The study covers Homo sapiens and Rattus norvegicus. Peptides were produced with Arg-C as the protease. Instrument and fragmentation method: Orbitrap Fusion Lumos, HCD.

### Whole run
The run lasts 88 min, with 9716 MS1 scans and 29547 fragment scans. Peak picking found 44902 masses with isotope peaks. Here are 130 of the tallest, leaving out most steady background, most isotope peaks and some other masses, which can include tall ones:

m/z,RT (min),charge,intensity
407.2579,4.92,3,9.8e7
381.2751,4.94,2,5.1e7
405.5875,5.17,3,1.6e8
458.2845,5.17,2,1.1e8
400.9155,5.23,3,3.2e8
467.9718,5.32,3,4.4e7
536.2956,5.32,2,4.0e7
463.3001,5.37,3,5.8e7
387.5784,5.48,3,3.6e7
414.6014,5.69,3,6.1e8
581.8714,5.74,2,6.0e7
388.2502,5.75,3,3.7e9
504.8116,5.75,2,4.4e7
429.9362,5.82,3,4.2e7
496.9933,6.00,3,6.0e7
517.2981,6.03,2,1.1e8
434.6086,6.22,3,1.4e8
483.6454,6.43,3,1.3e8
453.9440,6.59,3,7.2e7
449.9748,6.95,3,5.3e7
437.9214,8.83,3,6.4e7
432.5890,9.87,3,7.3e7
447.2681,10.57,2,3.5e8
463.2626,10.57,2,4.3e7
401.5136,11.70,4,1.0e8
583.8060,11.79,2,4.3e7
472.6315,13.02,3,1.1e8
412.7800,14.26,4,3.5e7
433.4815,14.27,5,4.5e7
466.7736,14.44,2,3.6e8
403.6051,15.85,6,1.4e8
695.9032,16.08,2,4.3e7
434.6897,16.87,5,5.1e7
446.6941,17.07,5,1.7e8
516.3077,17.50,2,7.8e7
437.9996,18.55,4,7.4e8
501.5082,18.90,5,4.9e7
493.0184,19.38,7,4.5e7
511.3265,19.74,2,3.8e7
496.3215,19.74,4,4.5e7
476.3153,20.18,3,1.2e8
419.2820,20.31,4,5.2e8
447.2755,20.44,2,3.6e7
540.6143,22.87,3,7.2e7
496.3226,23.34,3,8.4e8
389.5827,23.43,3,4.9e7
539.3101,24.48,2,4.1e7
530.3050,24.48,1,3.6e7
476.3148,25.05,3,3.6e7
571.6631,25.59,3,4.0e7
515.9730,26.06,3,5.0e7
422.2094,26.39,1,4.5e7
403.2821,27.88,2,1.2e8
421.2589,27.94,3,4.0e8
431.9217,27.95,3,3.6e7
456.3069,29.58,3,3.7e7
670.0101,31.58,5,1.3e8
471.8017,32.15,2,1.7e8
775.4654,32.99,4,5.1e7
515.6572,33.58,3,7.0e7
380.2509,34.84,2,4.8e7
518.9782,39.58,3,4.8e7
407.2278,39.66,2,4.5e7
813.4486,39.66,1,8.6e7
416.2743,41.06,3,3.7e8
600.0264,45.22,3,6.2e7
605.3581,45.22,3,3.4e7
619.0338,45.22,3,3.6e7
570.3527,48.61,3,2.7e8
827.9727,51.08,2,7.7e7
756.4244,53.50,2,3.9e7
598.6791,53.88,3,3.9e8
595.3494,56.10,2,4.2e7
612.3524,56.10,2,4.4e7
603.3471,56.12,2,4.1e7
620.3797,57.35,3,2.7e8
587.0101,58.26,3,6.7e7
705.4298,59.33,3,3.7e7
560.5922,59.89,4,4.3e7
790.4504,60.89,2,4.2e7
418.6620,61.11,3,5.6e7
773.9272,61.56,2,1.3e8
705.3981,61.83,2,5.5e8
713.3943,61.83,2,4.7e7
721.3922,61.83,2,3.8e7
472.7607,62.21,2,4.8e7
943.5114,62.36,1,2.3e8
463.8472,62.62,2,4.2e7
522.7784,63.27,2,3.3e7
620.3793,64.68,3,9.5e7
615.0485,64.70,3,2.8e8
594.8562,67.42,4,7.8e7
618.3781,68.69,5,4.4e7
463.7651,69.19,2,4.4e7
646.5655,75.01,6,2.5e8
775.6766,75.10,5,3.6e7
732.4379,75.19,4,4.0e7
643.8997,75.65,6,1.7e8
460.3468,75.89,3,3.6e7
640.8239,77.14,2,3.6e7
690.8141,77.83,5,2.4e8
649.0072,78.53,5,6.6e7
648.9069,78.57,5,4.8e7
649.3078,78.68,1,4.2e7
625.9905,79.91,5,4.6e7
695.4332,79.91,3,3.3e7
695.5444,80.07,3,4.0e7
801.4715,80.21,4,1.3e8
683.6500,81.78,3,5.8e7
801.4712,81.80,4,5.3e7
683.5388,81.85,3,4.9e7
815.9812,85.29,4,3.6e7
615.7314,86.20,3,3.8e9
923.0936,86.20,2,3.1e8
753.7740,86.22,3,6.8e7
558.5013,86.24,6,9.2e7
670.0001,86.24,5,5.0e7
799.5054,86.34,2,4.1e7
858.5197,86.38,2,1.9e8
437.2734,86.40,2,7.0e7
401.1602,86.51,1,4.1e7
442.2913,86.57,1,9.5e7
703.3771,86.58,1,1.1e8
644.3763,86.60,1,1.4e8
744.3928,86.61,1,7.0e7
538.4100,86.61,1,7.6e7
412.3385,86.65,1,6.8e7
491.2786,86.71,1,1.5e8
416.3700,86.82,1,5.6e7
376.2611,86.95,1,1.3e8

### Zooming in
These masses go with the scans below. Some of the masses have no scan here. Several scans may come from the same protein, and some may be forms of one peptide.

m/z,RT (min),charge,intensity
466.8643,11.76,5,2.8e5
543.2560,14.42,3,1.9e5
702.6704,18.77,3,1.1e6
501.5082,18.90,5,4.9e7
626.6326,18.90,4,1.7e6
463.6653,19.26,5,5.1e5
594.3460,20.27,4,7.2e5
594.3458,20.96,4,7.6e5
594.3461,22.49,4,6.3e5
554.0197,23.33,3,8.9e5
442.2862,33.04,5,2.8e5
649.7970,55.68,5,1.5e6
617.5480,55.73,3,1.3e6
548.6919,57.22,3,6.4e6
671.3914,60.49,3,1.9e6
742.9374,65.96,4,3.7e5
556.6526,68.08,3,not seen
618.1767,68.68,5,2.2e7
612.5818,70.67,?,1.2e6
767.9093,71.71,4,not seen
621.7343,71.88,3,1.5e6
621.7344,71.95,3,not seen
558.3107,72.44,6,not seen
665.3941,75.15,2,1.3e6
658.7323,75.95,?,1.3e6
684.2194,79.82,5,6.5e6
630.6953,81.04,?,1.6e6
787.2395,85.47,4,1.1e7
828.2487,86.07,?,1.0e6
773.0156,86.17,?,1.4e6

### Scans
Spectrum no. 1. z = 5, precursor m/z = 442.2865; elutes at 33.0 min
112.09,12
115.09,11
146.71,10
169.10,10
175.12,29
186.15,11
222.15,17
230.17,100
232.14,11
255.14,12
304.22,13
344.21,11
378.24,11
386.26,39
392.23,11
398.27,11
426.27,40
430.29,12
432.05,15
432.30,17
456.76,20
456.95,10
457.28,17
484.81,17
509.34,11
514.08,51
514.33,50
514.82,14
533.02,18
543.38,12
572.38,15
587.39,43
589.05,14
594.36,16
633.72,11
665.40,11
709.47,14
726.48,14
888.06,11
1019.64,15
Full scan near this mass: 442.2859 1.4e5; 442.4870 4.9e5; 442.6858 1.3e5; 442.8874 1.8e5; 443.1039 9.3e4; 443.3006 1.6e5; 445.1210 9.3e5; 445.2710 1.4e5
ID: (tmt)-GRPAATEVK(tmt)IPK(tmt)PR
Confidence in the match: high, 99%
What each peak is: 230.17 is tag ion; 426.27 is b_2-NH3; 175.12 is y_1; 456.76 is b_7++; 533.02 is y_10+++; 222.15 is b_2++; 594.36 is b_4-NH3; 726.48 is y_4; 589.05 is y_12+++; 112.09 is Imm-R-NH3; 255.14 is y_2-NH3; 392.23 is b_6++; 509.34 is y_9+++; 665.40 is b_5-NH3; 456.95 is b_9+++

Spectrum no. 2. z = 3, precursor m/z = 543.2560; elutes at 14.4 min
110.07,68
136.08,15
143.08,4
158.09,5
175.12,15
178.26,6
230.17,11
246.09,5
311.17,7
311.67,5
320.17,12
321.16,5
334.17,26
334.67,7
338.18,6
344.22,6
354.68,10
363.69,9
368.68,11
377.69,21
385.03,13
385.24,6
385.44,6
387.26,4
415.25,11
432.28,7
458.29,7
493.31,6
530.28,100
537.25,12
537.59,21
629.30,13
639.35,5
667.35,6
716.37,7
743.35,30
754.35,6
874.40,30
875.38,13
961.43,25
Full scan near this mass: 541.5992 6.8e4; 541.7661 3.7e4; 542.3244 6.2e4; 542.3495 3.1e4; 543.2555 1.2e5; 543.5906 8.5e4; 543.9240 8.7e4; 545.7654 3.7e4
ID: (tmt)-NADHSMNYQYR
Confidence in the match: high, 99%
What each peak is: 530.28 is b_3; 110.07 is Imm-H; 743.35 is y_5; 874.40 is y_6; 334.17 is b_4++; 961.43 is y_7; 377.69 is b_5++; 537.59 is precursor-NH3+++; 175.12 is y_1; 136.08 is Imm-Y; 629.30 is y_4; 537.25 is precursor-H2O+++; 320.17 is y_2-H2O; 368.68 is b_5-H2O++; 415.25 is b_2; 230.17 is tag ion; 344.22 is b_1; 158.09 is y_1-NH3; 321.16 is y_2-NH3; 246.09 is MN internal; 387.26 is a_2

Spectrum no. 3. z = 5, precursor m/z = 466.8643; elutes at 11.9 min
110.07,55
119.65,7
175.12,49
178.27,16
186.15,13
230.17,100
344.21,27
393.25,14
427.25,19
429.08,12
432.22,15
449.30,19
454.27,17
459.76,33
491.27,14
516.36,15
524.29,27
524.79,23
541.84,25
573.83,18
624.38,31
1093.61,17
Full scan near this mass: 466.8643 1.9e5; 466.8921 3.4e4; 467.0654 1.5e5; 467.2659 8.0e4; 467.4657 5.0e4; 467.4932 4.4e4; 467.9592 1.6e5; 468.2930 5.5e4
ID: (tmt)-NM(ox)LK(tmt)GQHEK(tmt)EAADR
Confidence in the match: fairly high, 90%
What each peak is: 230.17 is tag ion; 110.07 is Imm-H; 175.12 is y_1; 459.76 is y_6++; 524.29 is y_7++; 344.21 is b_1; 573.83 is b_6++; 432.22 is y_4

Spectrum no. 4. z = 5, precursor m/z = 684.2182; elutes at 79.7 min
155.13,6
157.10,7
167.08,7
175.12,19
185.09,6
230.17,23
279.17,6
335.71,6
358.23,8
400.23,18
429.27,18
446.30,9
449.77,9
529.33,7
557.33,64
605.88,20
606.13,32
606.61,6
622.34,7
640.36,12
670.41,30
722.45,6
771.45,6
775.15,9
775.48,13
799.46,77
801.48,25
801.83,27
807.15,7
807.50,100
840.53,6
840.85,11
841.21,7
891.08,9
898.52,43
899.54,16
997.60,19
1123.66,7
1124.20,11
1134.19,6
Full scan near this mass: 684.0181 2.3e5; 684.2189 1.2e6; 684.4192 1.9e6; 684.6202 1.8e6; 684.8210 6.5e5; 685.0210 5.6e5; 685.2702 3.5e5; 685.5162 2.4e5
ID: (tmt)-QAQIEVVPSASALIIK(tmt)ALK(tmt)EPPRDR
Confidence in the match: fairly high, 90%
What each peak is: 807.50 is y_18+++; 799.46 is b_5; 557.33 is b_3; 898.52 is b_6; 670.41 is b_4; 230.17 is tag ion; 175.12 is y_1; 997.60 is b_7; 429.27 is b_2; 775.48 is y_17+++ isotope; 640.36 is y_5; 775.15 is y_17+++; 358.23 is b_1; 529.33 is a_3; 622.34 is y_5-H2O; 167.08 is PS-H2O internal; 157.10 is PS-CO internal; 185.09 is PS internal; 840.53 is y_19+++

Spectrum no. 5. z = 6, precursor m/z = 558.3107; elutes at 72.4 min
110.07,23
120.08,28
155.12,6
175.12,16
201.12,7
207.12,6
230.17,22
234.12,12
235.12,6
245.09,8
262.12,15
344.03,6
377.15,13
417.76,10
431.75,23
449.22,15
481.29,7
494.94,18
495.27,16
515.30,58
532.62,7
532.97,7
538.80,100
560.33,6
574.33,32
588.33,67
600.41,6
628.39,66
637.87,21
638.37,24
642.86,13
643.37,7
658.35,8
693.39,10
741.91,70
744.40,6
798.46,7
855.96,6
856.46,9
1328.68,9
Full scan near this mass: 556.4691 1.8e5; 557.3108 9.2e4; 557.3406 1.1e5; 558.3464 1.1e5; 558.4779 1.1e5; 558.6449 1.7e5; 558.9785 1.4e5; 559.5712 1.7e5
ID: (tmt)-GLDIPHVDVVVNFDIPTHSK(tmt)DYIHR
Confidence in the match: high, 99%
What each peak is: 538.80 is b_8++; 741.91 is y_10++; 588.33 is y_4; 628.39 is b_4; 515.30 is b_3; 574.33 is y_7++; 120.08 is Imm-F; 638.37 is b_10++ isotope; 110.07 is Imm-H; 431.75 is b_6++; 230.17 is tag ion; 637.87 is b_10++; 494.94 is y_10+++; 175.12 is y_1; 449.22 is PHVD internal; 262.12 is NF internal; 377.15 is NFD internal; 642.86 is y_8++; 234.12 is NF-CO internal; 693.39 is y_9++; 856.46 is y_12++ isotope; 481.29 is b_7++; 798.46 is y_11++; 235.12 is y_5+++; 560.33 is SK(tmt)D internal; 855.96 is y_12++

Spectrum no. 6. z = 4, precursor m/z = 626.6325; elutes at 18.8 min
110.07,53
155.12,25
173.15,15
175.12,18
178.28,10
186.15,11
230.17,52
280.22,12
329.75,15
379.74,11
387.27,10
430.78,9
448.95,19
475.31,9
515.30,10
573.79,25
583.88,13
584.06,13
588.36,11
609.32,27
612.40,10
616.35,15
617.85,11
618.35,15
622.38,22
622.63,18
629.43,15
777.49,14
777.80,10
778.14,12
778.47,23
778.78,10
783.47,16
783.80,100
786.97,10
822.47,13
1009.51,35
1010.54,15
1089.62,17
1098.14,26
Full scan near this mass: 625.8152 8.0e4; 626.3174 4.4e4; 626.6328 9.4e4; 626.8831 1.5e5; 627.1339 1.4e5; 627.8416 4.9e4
ID: (tmt)-K(tmt)VSSAEGAAK(tmt)EEPK(tmt)R
Confidence in the match: fairly high, 90%
What each peak is: 230.17 is tag ion; 622.38 is precursor-NH3++++; 175.12 is y_1; 622.63 is precursor-NH3++++ isotope; 629.43 is y_3; 822.47 is y_11++; 379.74 is y_4++; 612.40 is y_3-NH3; 786.97 is y_10++; 387.27 is b_3++; 430.78 is b_4++

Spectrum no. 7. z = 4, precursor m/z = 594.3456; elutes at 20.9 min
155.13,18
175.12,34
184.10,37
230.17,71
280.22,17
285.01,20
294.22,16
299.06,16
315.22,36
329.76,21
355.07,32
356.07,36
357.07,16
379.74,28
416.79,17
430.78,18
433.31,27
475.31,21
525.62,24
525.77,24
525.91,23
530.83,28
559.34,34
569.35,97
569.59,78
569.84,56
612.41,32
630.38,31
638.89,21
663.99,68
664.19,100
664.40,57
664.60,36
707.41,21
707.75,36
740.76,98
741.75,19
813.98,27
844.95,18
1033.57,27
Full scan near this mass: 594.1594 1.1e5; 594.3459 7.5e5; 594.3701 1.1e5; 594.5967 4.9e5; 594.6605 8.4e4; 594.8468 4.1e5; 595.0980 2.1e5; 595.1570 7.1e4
Against scan 6, the neutral mass is about 129.15 Da lighter. Shared peaks include scan 6's b_4++, y_1 and y_4++.
ID: (tmt)-K(tmt)VSSAEGAAK(succ)EEPK(tmt)R
Confidence in the match: fairly high, 90%
What each peak is: 230.17 is tag ion; 315.22 is y_3++; 175.12 is y_1; 559.34 is b_7++; 612.41 is y_3-NH3; 630.38 is b_9++; 379.74 is y_4++; 530.83 is b_6++; 430.78 is b_4++; 844.95 is y_13++; 294.22 is b_1++

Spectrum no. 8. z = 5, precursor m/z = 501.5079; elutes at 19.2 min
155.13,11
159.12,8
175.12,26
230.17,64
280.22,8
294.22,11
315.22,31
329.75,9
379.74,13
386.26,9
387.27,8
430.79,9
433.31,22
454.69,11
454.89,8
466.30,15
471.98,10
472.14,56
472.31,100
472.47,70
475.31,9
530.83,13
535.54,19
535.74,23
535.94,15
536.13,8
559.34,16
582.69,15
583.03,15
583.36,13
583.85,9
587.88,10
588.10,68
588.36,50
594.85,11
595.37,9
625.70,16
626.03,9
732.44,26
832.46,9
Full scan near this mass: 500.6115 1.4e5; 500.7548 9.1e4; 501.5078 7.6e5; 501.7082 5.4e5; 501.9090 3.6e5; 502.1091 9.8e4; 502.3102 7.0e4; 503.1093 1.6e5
The same neutral mass as scan 6, in a different charge state and at about the same time. The peaks in common include scan 6's b_3++, y_1 and y_4++.
ID: (tmt)-K(tmt)VSSAEGAAK(tmt)EEPK(tmt)R
Confidence in the match: high, 99%
What each peak is: 230.17 is tag ion; 315.22 is y_3++; 175.12 is y_1; 559.34 is b_7++; 625.70 is b_12+++; 466.30 is b_5++; 582.69 is b_11+++; 530.83 is b_6++; 379.74 is y_4++; 594.85 is b_8++; 294.22 is b_1++; 430.79 is b_4++; 387.27 is b_3++

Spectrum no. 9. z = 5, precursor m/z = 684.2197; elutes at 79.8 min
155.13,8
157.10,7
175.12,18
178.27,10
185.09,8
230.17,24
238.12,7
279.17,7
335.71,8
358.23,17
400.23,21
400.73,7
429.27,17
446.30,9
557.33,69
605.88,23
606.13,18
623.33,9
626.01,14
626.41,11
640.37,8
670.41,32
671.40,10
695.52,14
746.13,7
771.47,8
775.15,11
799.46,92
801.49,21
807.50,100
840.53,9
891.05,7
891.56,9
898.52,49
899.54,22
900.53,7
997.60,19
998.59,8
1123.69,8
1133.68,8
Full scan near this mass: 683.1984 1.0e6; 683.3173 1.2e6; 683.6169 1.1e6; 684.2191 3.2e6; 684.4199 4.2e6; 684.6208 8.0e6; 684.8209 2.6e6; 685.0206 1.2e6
Same precursor as scan 4 and at about the same time. Recurring here: scan 4's b_4, b_5, b_6, b_7, y_1, y_17+++, y_18+++ and y_19+++.
ID: (tmt)-QAQIEVVPSASALIIK(tmt)ALK(tmt)EPPRDR
Confidence in the match: fairly high, 90%
What each peak is: 807.50 is y_18+++; 799.46 is b_5; 557.33 is b_3; 898.52 is b_6; 670.41 is b_4; 230.17 is tag ion; 997.60 is b_7; 175.12 is y_1; 429.27 is b_2; 358.23 is b_1; 775.15 is y_17+++; 891.56 is y_11++ isotope; 840.53 is y_19+++; 623.33 is y_5-NH3; 185.09 is PS internal; 157.10 is PS-CO internal; 746.13 is y_16+++; 891.05 is y_11++

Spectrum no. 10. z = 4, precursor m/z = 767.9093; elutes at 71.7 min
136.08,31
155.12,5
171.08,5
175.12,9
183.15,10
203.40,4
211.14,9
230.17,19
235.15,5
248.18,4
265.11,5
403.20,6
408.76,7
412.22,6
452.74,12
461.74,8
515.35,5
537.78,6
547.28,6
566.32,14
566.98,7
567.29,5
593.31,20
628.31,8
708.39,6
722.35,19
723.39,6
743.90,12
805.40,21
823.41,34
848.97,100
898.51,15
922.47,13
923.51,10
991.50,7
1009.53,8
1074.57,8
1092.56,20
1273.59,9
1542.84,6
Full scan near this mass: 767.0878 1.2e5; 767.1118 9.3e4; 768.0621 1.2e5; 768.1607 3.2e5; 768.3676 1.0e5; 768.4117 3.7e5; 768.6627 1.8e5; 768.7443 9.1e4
ID: (tmt)-TFDETVSTYVPLAQQVEDFHK(tmt)R
Confidence in the match: fairly high, 90%
What each peak is: 848.97 is y_12++; 823.41 is b_5; 136.08 is Imm-Y; 805.40 is b_5-H2O; 593.31 is b_3; 1092.56 is b_8-H2O; 722.35 is b_4; 230.17 is tag ion; 898.51 is y_13++; 566.32 is y_12+++; 922.47 is b_6; 743.90 is y_10++; 183.15 is PL-CO internal; 211.14 is PL internal; 175.12 is y_1; 991.50 is b_7-H2O; 408.76 is y_4++; 708.39 is y_9++; 515.35 is y_2-NH3

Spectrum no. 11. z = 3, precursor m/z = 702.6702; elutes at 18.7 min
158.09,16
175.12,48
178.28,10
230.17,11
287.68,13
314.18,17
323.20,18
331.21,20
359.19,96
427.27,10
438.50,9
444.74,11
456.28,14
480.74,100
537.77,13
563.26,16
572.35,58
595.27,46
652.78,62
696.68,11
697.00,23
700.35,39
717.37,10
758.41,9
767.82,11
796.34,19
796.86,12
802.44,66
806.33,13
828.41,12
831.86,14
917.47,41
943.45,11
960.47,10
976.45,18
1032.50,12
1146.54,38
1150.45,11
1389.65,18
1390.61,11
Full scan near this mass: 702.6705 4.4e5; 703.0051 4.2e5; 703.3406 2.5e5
ID: (tmt)-SREDAGDNDDTEGAIGVR
Confidence in the match: high, 99%
What each peak is: 480.74 is b_7++; 359.19 is b_4++; 802.44 is y_8; 652.78 is b_10++; 572.35 is y_6; 175.12 is y_1; 595.27 is b_9++; 917.47 is y_9; 700.35 is b_4-NH3; 1146.54 is y_11; 697.00 is precursor-NH3+++; 331.21 is y_3; 796.34 is b_13++; 1389.65 is y_14; 314.18 is y_3-NH3; 158.09 is y_1-NH3; 831.86 is b_14++; 456.28 is b_2-NH3; 537.77 is b_8++; 1032.50 is y_10; 828.41 is b_6-NH3; 943.45 is b_7-NH3; 767.82 is b_12++; 230.17 is tag ion; 427.27 is y_4-NH3; 960.47 is b_7; 717.37 is b_4

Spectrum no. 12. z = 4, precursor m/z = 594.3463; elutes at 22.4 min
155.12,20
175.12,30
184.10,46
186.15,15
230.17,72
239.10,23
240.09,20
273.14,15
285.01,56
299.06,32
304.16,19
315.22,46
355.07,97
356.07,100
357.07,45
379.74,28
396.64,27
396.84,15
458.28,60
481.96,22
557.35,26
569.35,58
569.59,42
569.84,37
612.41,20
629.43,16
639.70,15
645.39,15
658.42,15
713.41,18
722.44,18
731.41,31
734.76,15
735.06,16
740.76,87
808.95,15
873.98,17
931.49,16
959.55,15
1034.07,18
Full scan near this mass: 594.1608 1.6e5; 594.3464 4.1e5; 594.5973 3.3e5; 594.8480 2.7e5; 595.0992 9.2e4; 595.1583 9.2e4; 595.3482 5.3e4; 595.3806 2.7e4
Same precursor as scan 7. A modification may sit on another residue here, which would move the fragments between the two sites. The peaks in common include that scan's y_1, y_3++ and y_4++.
ID: (tmt)-K(succ)VSSAEGAAK(tmt)EEPK(tmt)R
Confidence in the match: fairly high, 90%
What each peak is: 230.17 is tag ion; 458.28 is b_1; 315.22 is y_3++; 731.41 is b_4; 175.12 is y_1; 379.74 is y_4++; 557.35 is b_2; 481.96 is y_9+++; 612.41 is y_3-NH3; 713.41 is b_4-H2O; 722.44 is y_9++; 629.43 is y_3; 931.49 is b_6; 808.95 is b_11++; 658.42 is y_7++; 639.70 is y_14+++

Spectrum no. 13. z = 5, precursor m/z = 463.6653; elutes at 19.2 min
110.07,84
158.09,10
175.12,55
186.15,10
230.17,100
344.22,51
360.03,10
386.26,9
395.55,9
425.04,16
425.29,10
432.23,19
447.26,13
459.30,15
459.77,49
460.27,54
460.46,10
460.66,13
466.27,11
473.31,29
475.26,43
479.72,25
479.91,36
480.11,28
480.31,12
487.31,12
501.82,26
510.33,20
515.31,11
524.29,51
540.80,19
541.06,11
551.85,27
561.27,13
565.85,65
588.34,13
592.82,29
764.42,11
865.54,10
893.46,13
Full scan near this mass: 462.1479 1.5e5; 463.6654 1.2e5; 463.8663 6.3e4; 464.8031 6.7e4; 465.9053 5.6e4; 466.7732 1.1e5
Relative to scan 3, the neutral mass is about 15.99 Da lighter. Recurring here: scan 3's b_1, y_1, y_4, y_6++ and y_7++.
ID: (tmt)-NMLK(tmt)GQHEK(tmt)EAADR
Confidence in the match: high, 99%
What each peak is: 110.07 is Imm-H; 565.85 is b_6++; 175.12 is y_1; 460.27 is precursor-NH3^5; 524.29 is y_7++; 344.22 is b_1; 459.77 is y_6++; 475.26 is b_2; 473.31 is b_4++; 592.82 is y_8++; 501.82 is b_5++; 432.23 is y_4; 561.27 is y_5; 588.34 is b_3; 447.26 is a_2; 487.31 is EK(tmt) internal; 466.27 is b_8+++; 158.09 is y_1-NH3; 395.55 is y_8+++

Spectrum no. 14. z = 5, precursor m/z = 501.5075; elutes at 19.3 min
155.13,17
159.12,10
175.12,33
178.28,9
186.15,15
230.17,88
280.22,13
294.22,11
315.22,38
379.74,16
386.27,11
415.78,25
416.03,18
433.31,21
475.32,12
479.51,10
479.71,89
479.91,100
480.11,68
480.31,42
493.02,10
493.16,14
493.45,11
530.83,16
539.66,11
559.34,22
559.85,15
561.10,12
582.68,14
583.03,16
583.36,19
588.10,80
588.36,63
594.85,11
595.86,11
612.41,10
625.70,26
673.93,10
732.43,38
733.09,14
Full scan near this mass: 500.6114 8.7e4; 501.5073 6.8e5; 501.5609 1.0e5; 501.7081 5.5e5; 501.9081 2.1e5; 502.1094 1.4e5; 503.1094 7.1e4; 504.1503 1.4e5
Same precursor as scan 8 and at about the same time. Shared peaks include scan 8's b_6++, b_7++, b_8++, b_11+++, b_12+++, y_1, y_3++ and y_4++.
ID: (tmt)-K(tmt)VSSAEGAAK(tmt)EEPK(tmt)R
Confidence in the match: high, 99%
What each peak is: 230.17 is tag ion; 315.22 is y_3++; 175.12 is y_1; 625.70 is b_12+++; 559.34 is b_7++; 379.74 is y_4++; 530.83 is b_6++; 582.68 is b_11+++; 539.66 is b_10+++; 294.22 is b_1++; 594.85 is b_8++; 612.41 is y_3-NH3

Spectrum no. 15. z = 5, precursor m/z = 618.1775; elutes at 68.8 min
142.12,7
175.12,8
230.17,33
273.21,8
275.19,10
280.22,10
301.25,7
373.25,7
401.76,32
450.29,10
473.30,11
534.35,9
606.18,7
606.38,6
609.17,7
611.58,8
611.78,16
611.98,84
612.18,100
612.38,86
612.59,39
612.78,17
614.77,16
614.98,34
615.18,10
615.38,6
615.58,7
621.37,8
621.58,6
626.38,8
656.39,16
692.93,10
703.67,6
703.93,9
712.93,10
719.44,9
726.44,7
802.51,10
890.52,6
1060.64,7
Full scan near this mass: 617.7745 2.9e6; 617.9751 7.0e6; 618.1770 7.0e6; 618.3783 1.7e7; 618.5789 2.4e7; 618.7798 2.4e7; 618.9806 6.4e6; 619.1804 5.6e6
ID: unassigned

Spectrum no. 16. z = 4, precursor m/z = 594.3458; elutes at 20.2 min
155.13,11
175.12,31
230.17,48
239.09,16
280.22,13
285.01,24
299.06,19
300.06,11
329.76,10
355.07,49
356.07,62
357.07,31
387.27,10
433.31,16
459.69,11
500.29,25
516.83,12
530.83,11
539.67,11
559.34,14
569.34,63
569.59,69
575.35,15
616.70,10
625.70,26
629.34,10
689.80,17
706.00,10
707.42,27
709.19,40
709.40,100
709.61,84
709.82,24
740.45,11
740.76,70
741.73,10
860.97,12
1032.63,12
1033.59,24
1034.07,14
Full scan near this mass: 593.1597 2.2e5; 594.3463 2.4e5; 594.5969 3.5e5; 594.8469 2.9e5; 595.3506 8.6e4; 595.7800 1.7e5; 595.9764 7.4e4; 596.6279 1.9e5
ID: (tmt)-K(tmt)VSSAEGAAK(tmt)EEPK(succ)R
Confidence in the match: very low, 35%
What each peak is: 175.12 is y_1; 625.70 is b_12+++; 500.29 is y_3; 559.34 is b_7++; 539.67 is b_10+++; 530.83 is b_6++; 629.34 is y_4; 387.27 is b_3++

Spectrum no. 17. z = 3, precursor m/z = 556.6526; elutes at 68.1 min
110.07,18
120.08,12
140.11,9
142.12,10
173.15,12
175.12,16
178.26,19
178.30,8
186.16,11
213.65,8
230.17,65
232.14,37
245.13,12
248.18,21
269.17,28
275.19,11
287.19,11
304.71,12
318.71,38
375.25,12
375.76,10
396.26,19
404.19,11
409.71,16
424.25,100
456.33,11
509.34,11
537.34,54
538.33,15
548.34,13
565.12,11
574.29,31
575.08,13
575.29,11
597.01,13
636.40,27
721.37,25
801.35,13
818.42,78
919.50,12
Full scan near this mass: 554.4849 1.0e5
ID: (tmt)-GHLVLTPFGIGDGR
Confidence in the match: high, 99%
What each peak is: 424.25 is b_2; 818.42 is y_8; 230.17 is tag ion; 537.34 is b_3; 318.71 is b_4++; 232.14 is y_2; 574.29 is y_6; 269.17 is b_3++; 636.40 is b_4; 721.37 is y_7; 396.26 is a_2; 110.07 is Imm-H; 175.12 is y_1; 409.71 is y_8++; 245.13 is PF internal; 375.25 is b_5++; 120.08 is Imm-F; 509.34 is a_3; 404.19 is y_4; 287.19 is b_1

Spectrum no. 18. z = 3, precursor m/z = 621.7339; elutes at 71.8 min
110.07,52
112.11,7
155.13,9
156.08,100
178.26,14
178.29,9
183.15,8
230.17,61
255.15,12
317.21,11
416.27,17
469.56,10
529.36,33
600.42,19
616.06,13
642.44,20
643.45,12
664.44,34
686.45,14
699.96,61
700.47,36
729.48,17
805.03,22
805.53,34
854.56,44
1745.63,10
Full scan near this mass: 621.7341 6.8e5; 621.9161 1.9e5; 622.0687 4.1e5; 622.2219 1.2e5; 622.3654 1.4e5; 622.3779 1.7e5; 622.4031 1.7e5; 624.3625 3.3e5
ID: (tmt)-SVLISLK(tmt)QAPLVH
Confidence in the match: high, 99%
What each peak is: 156.08 is y_1; 230.17 is tag ion; 699.96 is b_9++; 110.07 is Imm-H; 854.56 is b_12++; 664.44 is b_8++; 805.53 is b_11++ isotope; 529.36 is b_3; 805.03 is b_11++; 642.44 is b_4; 600.42 is b_7++; 416.27 is b_2; 729.48 is b_5; 616.06 is precursor-NH3+++; 255.15 is y_2; 317.21 is b_1

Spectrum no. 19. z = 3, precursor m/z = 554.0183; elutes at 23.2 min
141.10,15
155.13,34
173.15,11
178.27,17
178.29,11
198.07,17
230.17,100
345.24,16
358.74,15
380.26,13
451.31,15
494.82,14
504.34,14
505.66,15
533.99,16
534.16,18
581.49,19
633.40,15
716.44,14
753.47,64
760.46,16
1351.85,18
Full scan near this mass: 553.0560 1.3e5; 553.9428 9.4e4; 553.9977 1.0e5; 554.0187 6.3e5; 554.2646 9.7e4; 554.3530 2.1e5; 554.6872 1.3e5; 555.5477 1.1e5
ID: (tmt)-K(tmt)EALQQK(tmt)Q
Confidence in the match: medium, 65%
What each peak is: 230.17 is tag ion; 760.46 is y_4; 358.74 is b_2++; 504.34 is y_2

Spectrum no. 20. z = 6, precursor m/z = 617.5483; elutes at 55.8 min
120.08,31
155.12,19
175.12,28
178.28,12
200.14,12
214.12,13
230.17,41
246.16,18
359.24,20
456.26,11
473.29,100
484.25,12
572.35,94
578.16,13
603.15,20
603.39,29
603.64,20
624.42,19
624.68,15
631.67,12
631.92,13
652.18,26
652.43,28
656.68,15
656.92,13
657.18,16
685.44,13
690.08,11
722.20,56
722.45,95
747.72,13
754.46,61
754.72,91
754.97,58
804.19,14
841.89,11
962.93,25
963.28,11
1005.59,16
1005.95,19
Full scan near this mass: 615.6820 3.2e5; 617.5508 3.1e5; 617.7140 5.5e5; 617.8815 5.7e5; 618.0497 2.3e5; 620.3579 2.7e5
ID: (tmt)-K(tmt)K(tmt)QK(tmt)NIK(tmt)HSGNITFDEIVNIAR isolated at M+1
Confidence in the match: fairly high, 90%
What each peak is: 473.29 is y_4; 722.45 is NIK(tmt)H internal; 572.35 is y_5; 230.17 is tag ion; 120.08 is Imm-F; 175.12 is y_1; 359.24 is y_3; 246.16 is y_2; 1005.59 is b_16+++; 685.44 is y_6; 456.26 is y_4-NH3

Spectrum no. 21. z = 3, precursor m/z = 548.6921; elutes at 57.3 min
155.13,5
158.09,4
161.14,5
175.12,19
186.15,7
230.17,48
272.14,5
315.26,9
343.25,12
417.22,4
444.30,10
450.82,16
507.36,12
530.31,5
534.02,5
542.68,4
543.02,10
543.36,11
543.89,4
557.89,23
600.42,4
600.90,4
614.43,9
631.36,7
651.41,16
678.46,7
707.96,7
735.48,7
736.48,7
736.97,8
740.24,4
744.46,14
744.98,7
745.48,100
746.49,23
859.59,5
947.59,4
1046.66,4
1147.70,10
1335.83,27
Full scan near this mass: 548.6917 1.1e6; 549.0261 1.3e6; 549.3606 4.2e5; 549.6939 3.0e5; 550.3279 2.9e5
ID: (tmt)-ITVK(tmt)LTIQNR
Confidence in the match: high, 99%
What each peak is: 230.17 is tag ion; 557.89 is b_6++; 175.12 is y_1; 450.82 is b_4++; 651.41 is y_9++; 343.25 is b_1; 507.36 is b_5++; 543.36 is precursor-NH3+++ isotope; 543.02 is precursor-NH3+++; 444.30 is b_2; 614.43 is b_7++; 315.26 is a_1; 678.46 is b_8++; 631.36 is y_5; 735.48 is b_9++; 530.31 is y_4; 272.14 is y_2-NH3; 542.68 is precursor-H2O+++; 158.09 is y_1-NH3; 417.22 is y_3

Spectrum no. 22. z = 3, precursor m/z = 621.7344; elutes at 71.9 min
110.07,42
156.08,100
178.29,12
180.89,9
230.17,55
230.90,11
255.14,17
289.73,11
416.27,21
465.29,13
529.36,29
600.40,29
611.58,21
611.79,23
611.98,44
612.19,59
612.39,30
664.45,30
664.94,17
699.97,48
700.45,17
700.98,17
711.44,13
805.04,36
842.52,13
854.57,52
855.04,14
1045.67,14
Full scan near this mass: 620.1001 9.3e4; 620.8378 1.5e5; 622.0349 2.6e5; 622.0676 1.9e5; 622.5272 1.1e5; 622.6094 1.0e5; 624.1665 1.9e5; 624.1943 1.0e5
The same precursor as scan 18 and at about the same time. Shared peaks include scan 18's b_2, b_3, b_7++, b_8++, b_9++, b_12++, y_1 and y_2.
ID: (tmt)-SVLISLK(tmt)QAPLVH
Confidence in the match: high, 99%
What each peak is: 156.08 is y_1; 230.17 is tag ion; 854.57 is b_12++; 699.97 is b_9++; 110.07 is Imm-H; 664.45 is b_8++; 529.36 is b_3; 600.40 is b_7++; 416.27 is b_2; 255.14 is y_2; 465.29 is y_4

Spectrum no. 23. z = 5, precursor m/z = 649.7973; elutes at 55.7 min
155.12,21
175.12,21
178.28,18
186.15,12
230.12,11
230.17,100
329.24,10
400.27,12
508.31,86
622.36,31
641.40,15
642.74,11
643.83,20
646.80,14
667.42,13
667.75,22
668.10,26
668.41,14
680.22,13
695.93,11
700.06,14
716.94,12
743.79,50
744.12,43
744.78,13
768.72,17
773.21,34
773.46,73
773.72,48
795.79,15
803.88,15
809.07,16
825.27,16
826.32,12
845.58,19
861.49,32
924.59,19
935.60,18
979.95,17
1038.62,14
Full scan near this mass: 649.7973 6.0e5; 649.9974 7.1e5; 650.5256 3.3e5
ID: (tmt)-VAQTTK(tmt)K(tmt)VTQLDLDGPK(tmt)ELSR isolated at M+1
Confidence in the match: low, 50%
What each peak is: 230.17 is tag ion; 508.31 is y_7++; 743.79 is b_14+++; 622.36 is y_9++; 667.75 is b_12+++; 175.12 is y_1; 400.27 is b_2; 329.24 is b_1

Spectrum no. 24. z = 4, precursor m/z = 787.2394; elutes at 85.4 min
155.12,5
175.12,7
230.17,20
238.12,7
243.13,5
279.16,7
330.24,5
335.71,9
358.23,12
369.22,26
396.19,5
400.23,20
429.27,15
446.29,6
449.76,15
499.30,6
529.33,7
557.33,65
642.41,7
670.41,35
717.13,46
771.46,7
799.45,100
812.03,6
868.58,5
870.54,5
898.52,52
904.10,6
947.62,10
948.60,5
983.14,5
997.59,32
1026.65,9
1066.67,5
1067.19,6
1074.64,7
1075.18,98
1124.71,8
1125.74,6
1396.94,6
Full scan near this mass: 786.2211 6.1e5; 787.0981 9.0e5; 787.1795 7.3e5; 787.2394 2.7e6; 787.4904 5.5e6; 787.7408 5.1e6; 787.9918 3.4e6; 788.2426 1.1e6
Relative to scan 4, this peptide measures about 271.13 Da lighter. The peaks in common include that scan's b_1, b_2, b_3, b_4, b_5, b_6, b_7 and y_1. Moved by the same mass, divided by the ion's charge: scan 4's y_18+++ to 717.13 (y_16+++ here).
ID: (tmt)-QAQIEVVPSASALIIK(tmt)ALK(tmt)EPPR
Confidence in the match: high, 99%
What each peak is: 799.45 is b_5; 1075.18 is y_16++; 557.33 is b_3; 898.52 is b_6; 717.13 is y_16+++; 670.41 is b_4; 997.59 is b_7; 369.22 is y_3; 230.17 is tag ion; 429.27 is b_2; 358.23 is b_1; 947.62 is y_13++; 1026.65 is y_15++; 1124.71 is y_17++; 771.46 is a_5; 529.33 is a_3; 175.12 is y_1; 642.41 is a_4; 904.10 is y_12++; 812.03 is y_10++; 868.58 is y_11++; 983.14 is y_14++; 243.13 is IE internal; 1066.67 is y_16-NH3++; 330.24 is a_1

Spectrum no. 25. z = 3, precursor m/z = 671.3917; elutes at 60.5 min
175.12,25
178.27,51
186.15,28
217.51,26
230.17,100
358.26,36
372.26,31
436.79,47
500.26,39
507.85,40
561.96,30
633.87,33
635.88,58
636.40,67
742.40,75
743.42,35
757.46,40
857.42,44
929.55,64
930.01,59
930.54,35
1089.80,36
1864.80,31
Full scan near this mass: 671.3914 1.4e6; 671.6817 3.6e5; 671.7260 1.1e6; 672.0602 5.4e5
ID: (tmt)-K(tmt)GVEGLIDIENPNR
Confidence in the match: fairly high, 90%
What each peak is: 230.17 is tag ion; 742.40 is y_6; 635.88 is b_8++; 436.79 is b_4++; 857.42 is y_7; 500.26 is y_4; 372.26 is b_3++; 175.12 is y_1

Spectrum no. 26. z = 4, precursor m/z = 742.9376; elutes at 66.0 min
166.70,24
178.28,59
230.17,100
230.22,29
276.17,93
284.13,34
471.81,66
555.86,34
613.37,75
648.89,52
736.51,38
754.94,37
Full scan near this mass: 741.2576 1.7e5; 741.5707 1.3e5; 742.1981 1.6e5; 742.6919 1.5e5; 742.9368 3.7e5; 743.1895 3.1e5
ID: (tmt)-QK(tmt)LNPADAPNPVVFVATK(tmt)DTR
Confidence in the match: fairly high, 90%
What each peak is: 230.17 is tag ion; 276.17 is y_2; 613.37 is b_7++; 471.81 is b_4++; 648.89 is b_8++; 555.86 is b_6++

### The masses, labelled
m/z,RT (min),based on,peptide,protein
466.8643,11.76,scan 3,(tmt)-NM(ox)LK(tmt)GQHEK(tmt)EAADR,PSIP1
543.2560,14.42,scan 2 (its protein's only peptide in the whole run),(tmt)-NADHSMNYQYR,ILF3 (rests on one peptide)
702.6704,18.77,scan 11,(tmt)-SREDAGDNDDTEGAIGVR,DDX47
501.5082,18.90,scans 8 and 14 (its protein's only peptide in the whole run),(tmt)-K(tmt)VSSAEGAAK(tmt)EEPK(tmt)R,HMGN1 (rests on one peptide)
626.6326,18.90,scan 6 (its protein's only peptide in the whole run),(tmt)-K(tmt)VSSAEGAAK(tmt)EEPK(tmt)R,HMGN1 (rests on one peptide)
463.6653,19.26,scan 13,(tmt)-NMLK(tmt)GQHEK(tmt)EAADR,PSIP1
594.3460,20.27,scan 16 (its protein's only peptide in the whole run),(tmt)-K(tmt)VSSAEGAAK(tmt)EEPK(succ)R (only a guess),"HMGN1, if the peptide is right (rests on one peptide)"
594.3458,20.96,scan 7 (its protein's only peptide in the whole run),(tmt)-K(tmt)VSSAEGAAK(succ)EEPK(tmt)R,HMGN1 (rests on one peptide)
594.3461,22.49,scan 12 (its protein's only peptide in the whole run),(tmt)-K(succ)VSSAEGAAK(tmt)EEPK(tmt)R,HMGN1 (rests on one peptide)
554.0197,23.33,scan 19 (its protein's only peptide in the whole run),(tmt)-K(tmt)EALQQK(tmt)Q (uncertain),"LSM2, if the peptide is right (rests on one peptide)"
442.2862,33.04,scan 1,(tmt)-GRPAATEVK(tmt)IPK(tmt)PR,PSIP1
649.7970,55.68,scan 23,(tmt)-VAQTTK(tmt)K(tmt)VTQLDLDGPK(tmt)ELSR isolated at M+1 (uncertain),"PDAP1, if the peptide is right"
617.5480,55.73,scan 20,(tmt)-K(tmt)K(tmt)QK(tmt)NIK(tmt)HSGNITFDEIVNIAR isolated at M+1,RPL12
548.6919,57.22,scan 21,(tmt)-ITVK(tmt)LTIQNR,RPL12
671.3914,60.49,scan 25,(tmt)-K(tmt)GVEGLIDIENPNR,PDAP1
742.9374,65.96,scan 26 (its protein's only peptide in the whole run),(tmt)-QK(tmt)LNPADAPNPVVFVATK(tmt)DTR,MTA2 (rests on one peptide)
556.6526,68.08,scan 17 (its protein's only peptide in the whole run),(tmt)-GHLVLTPFGIGDGR,ZNF48 (rests on one peptide)
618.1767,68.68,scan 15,unknown,-
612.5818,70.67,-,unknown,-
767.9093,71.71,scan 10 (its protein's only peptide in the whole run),(tmt)-TFDETVSTYVPLAQQVEDFHK(tmt)R,TPX2 (rests on one peptide)
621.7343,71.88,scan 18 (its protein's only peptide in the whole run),(tmt)-SVLISLK(tmt)QAPLVH,CLTA (rests on one peptide)
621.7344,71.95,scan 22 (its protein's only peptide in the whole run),(tmt)-SVLISLK(tmt)QAPLVH,CLTA (rests on one peptide)
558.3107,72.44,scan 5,(tmt)-GLDIPHVDVVVNFDIPTHSK(tmt)DYIHR,DDX47
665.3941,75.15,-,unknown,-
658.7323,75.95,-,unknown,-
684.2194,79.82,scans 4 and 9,(tmt)-QAQIEVVPSASALIIK(tmt)ALK(tmt)EPPRDR,RPL12
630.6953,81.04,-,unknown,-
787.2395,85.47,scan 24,(tmt)-QAQIEVVPSASALIIK(tmt)ALK(tmt)EPPR,RPL12
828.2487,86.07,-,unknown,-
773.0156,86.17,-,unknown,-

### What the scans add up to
- Scans 1, 3 and 13: 2 peptides of PC4 and SFRS1-interacting protein (PSIP1, O75475, Homo sapiens). These scans cover residues 181-194 and 301-314 of its 530 residues.
- Scans 4, 9, 20, 21 and 24: 4 peptides of Large ribosomal subunit protein uL11 (RPL12, P30050, Homo sapiens). These scans cover residues 58-114 of its 165 residues.
- Scans 5 and 11: 2 peptides of Probable ATP-dependent RNA helicase DDX47 (DDX47, Q9H0S4, Homo sapiens). These scans cover residues 326-350 and 424-441 of its 455 residues.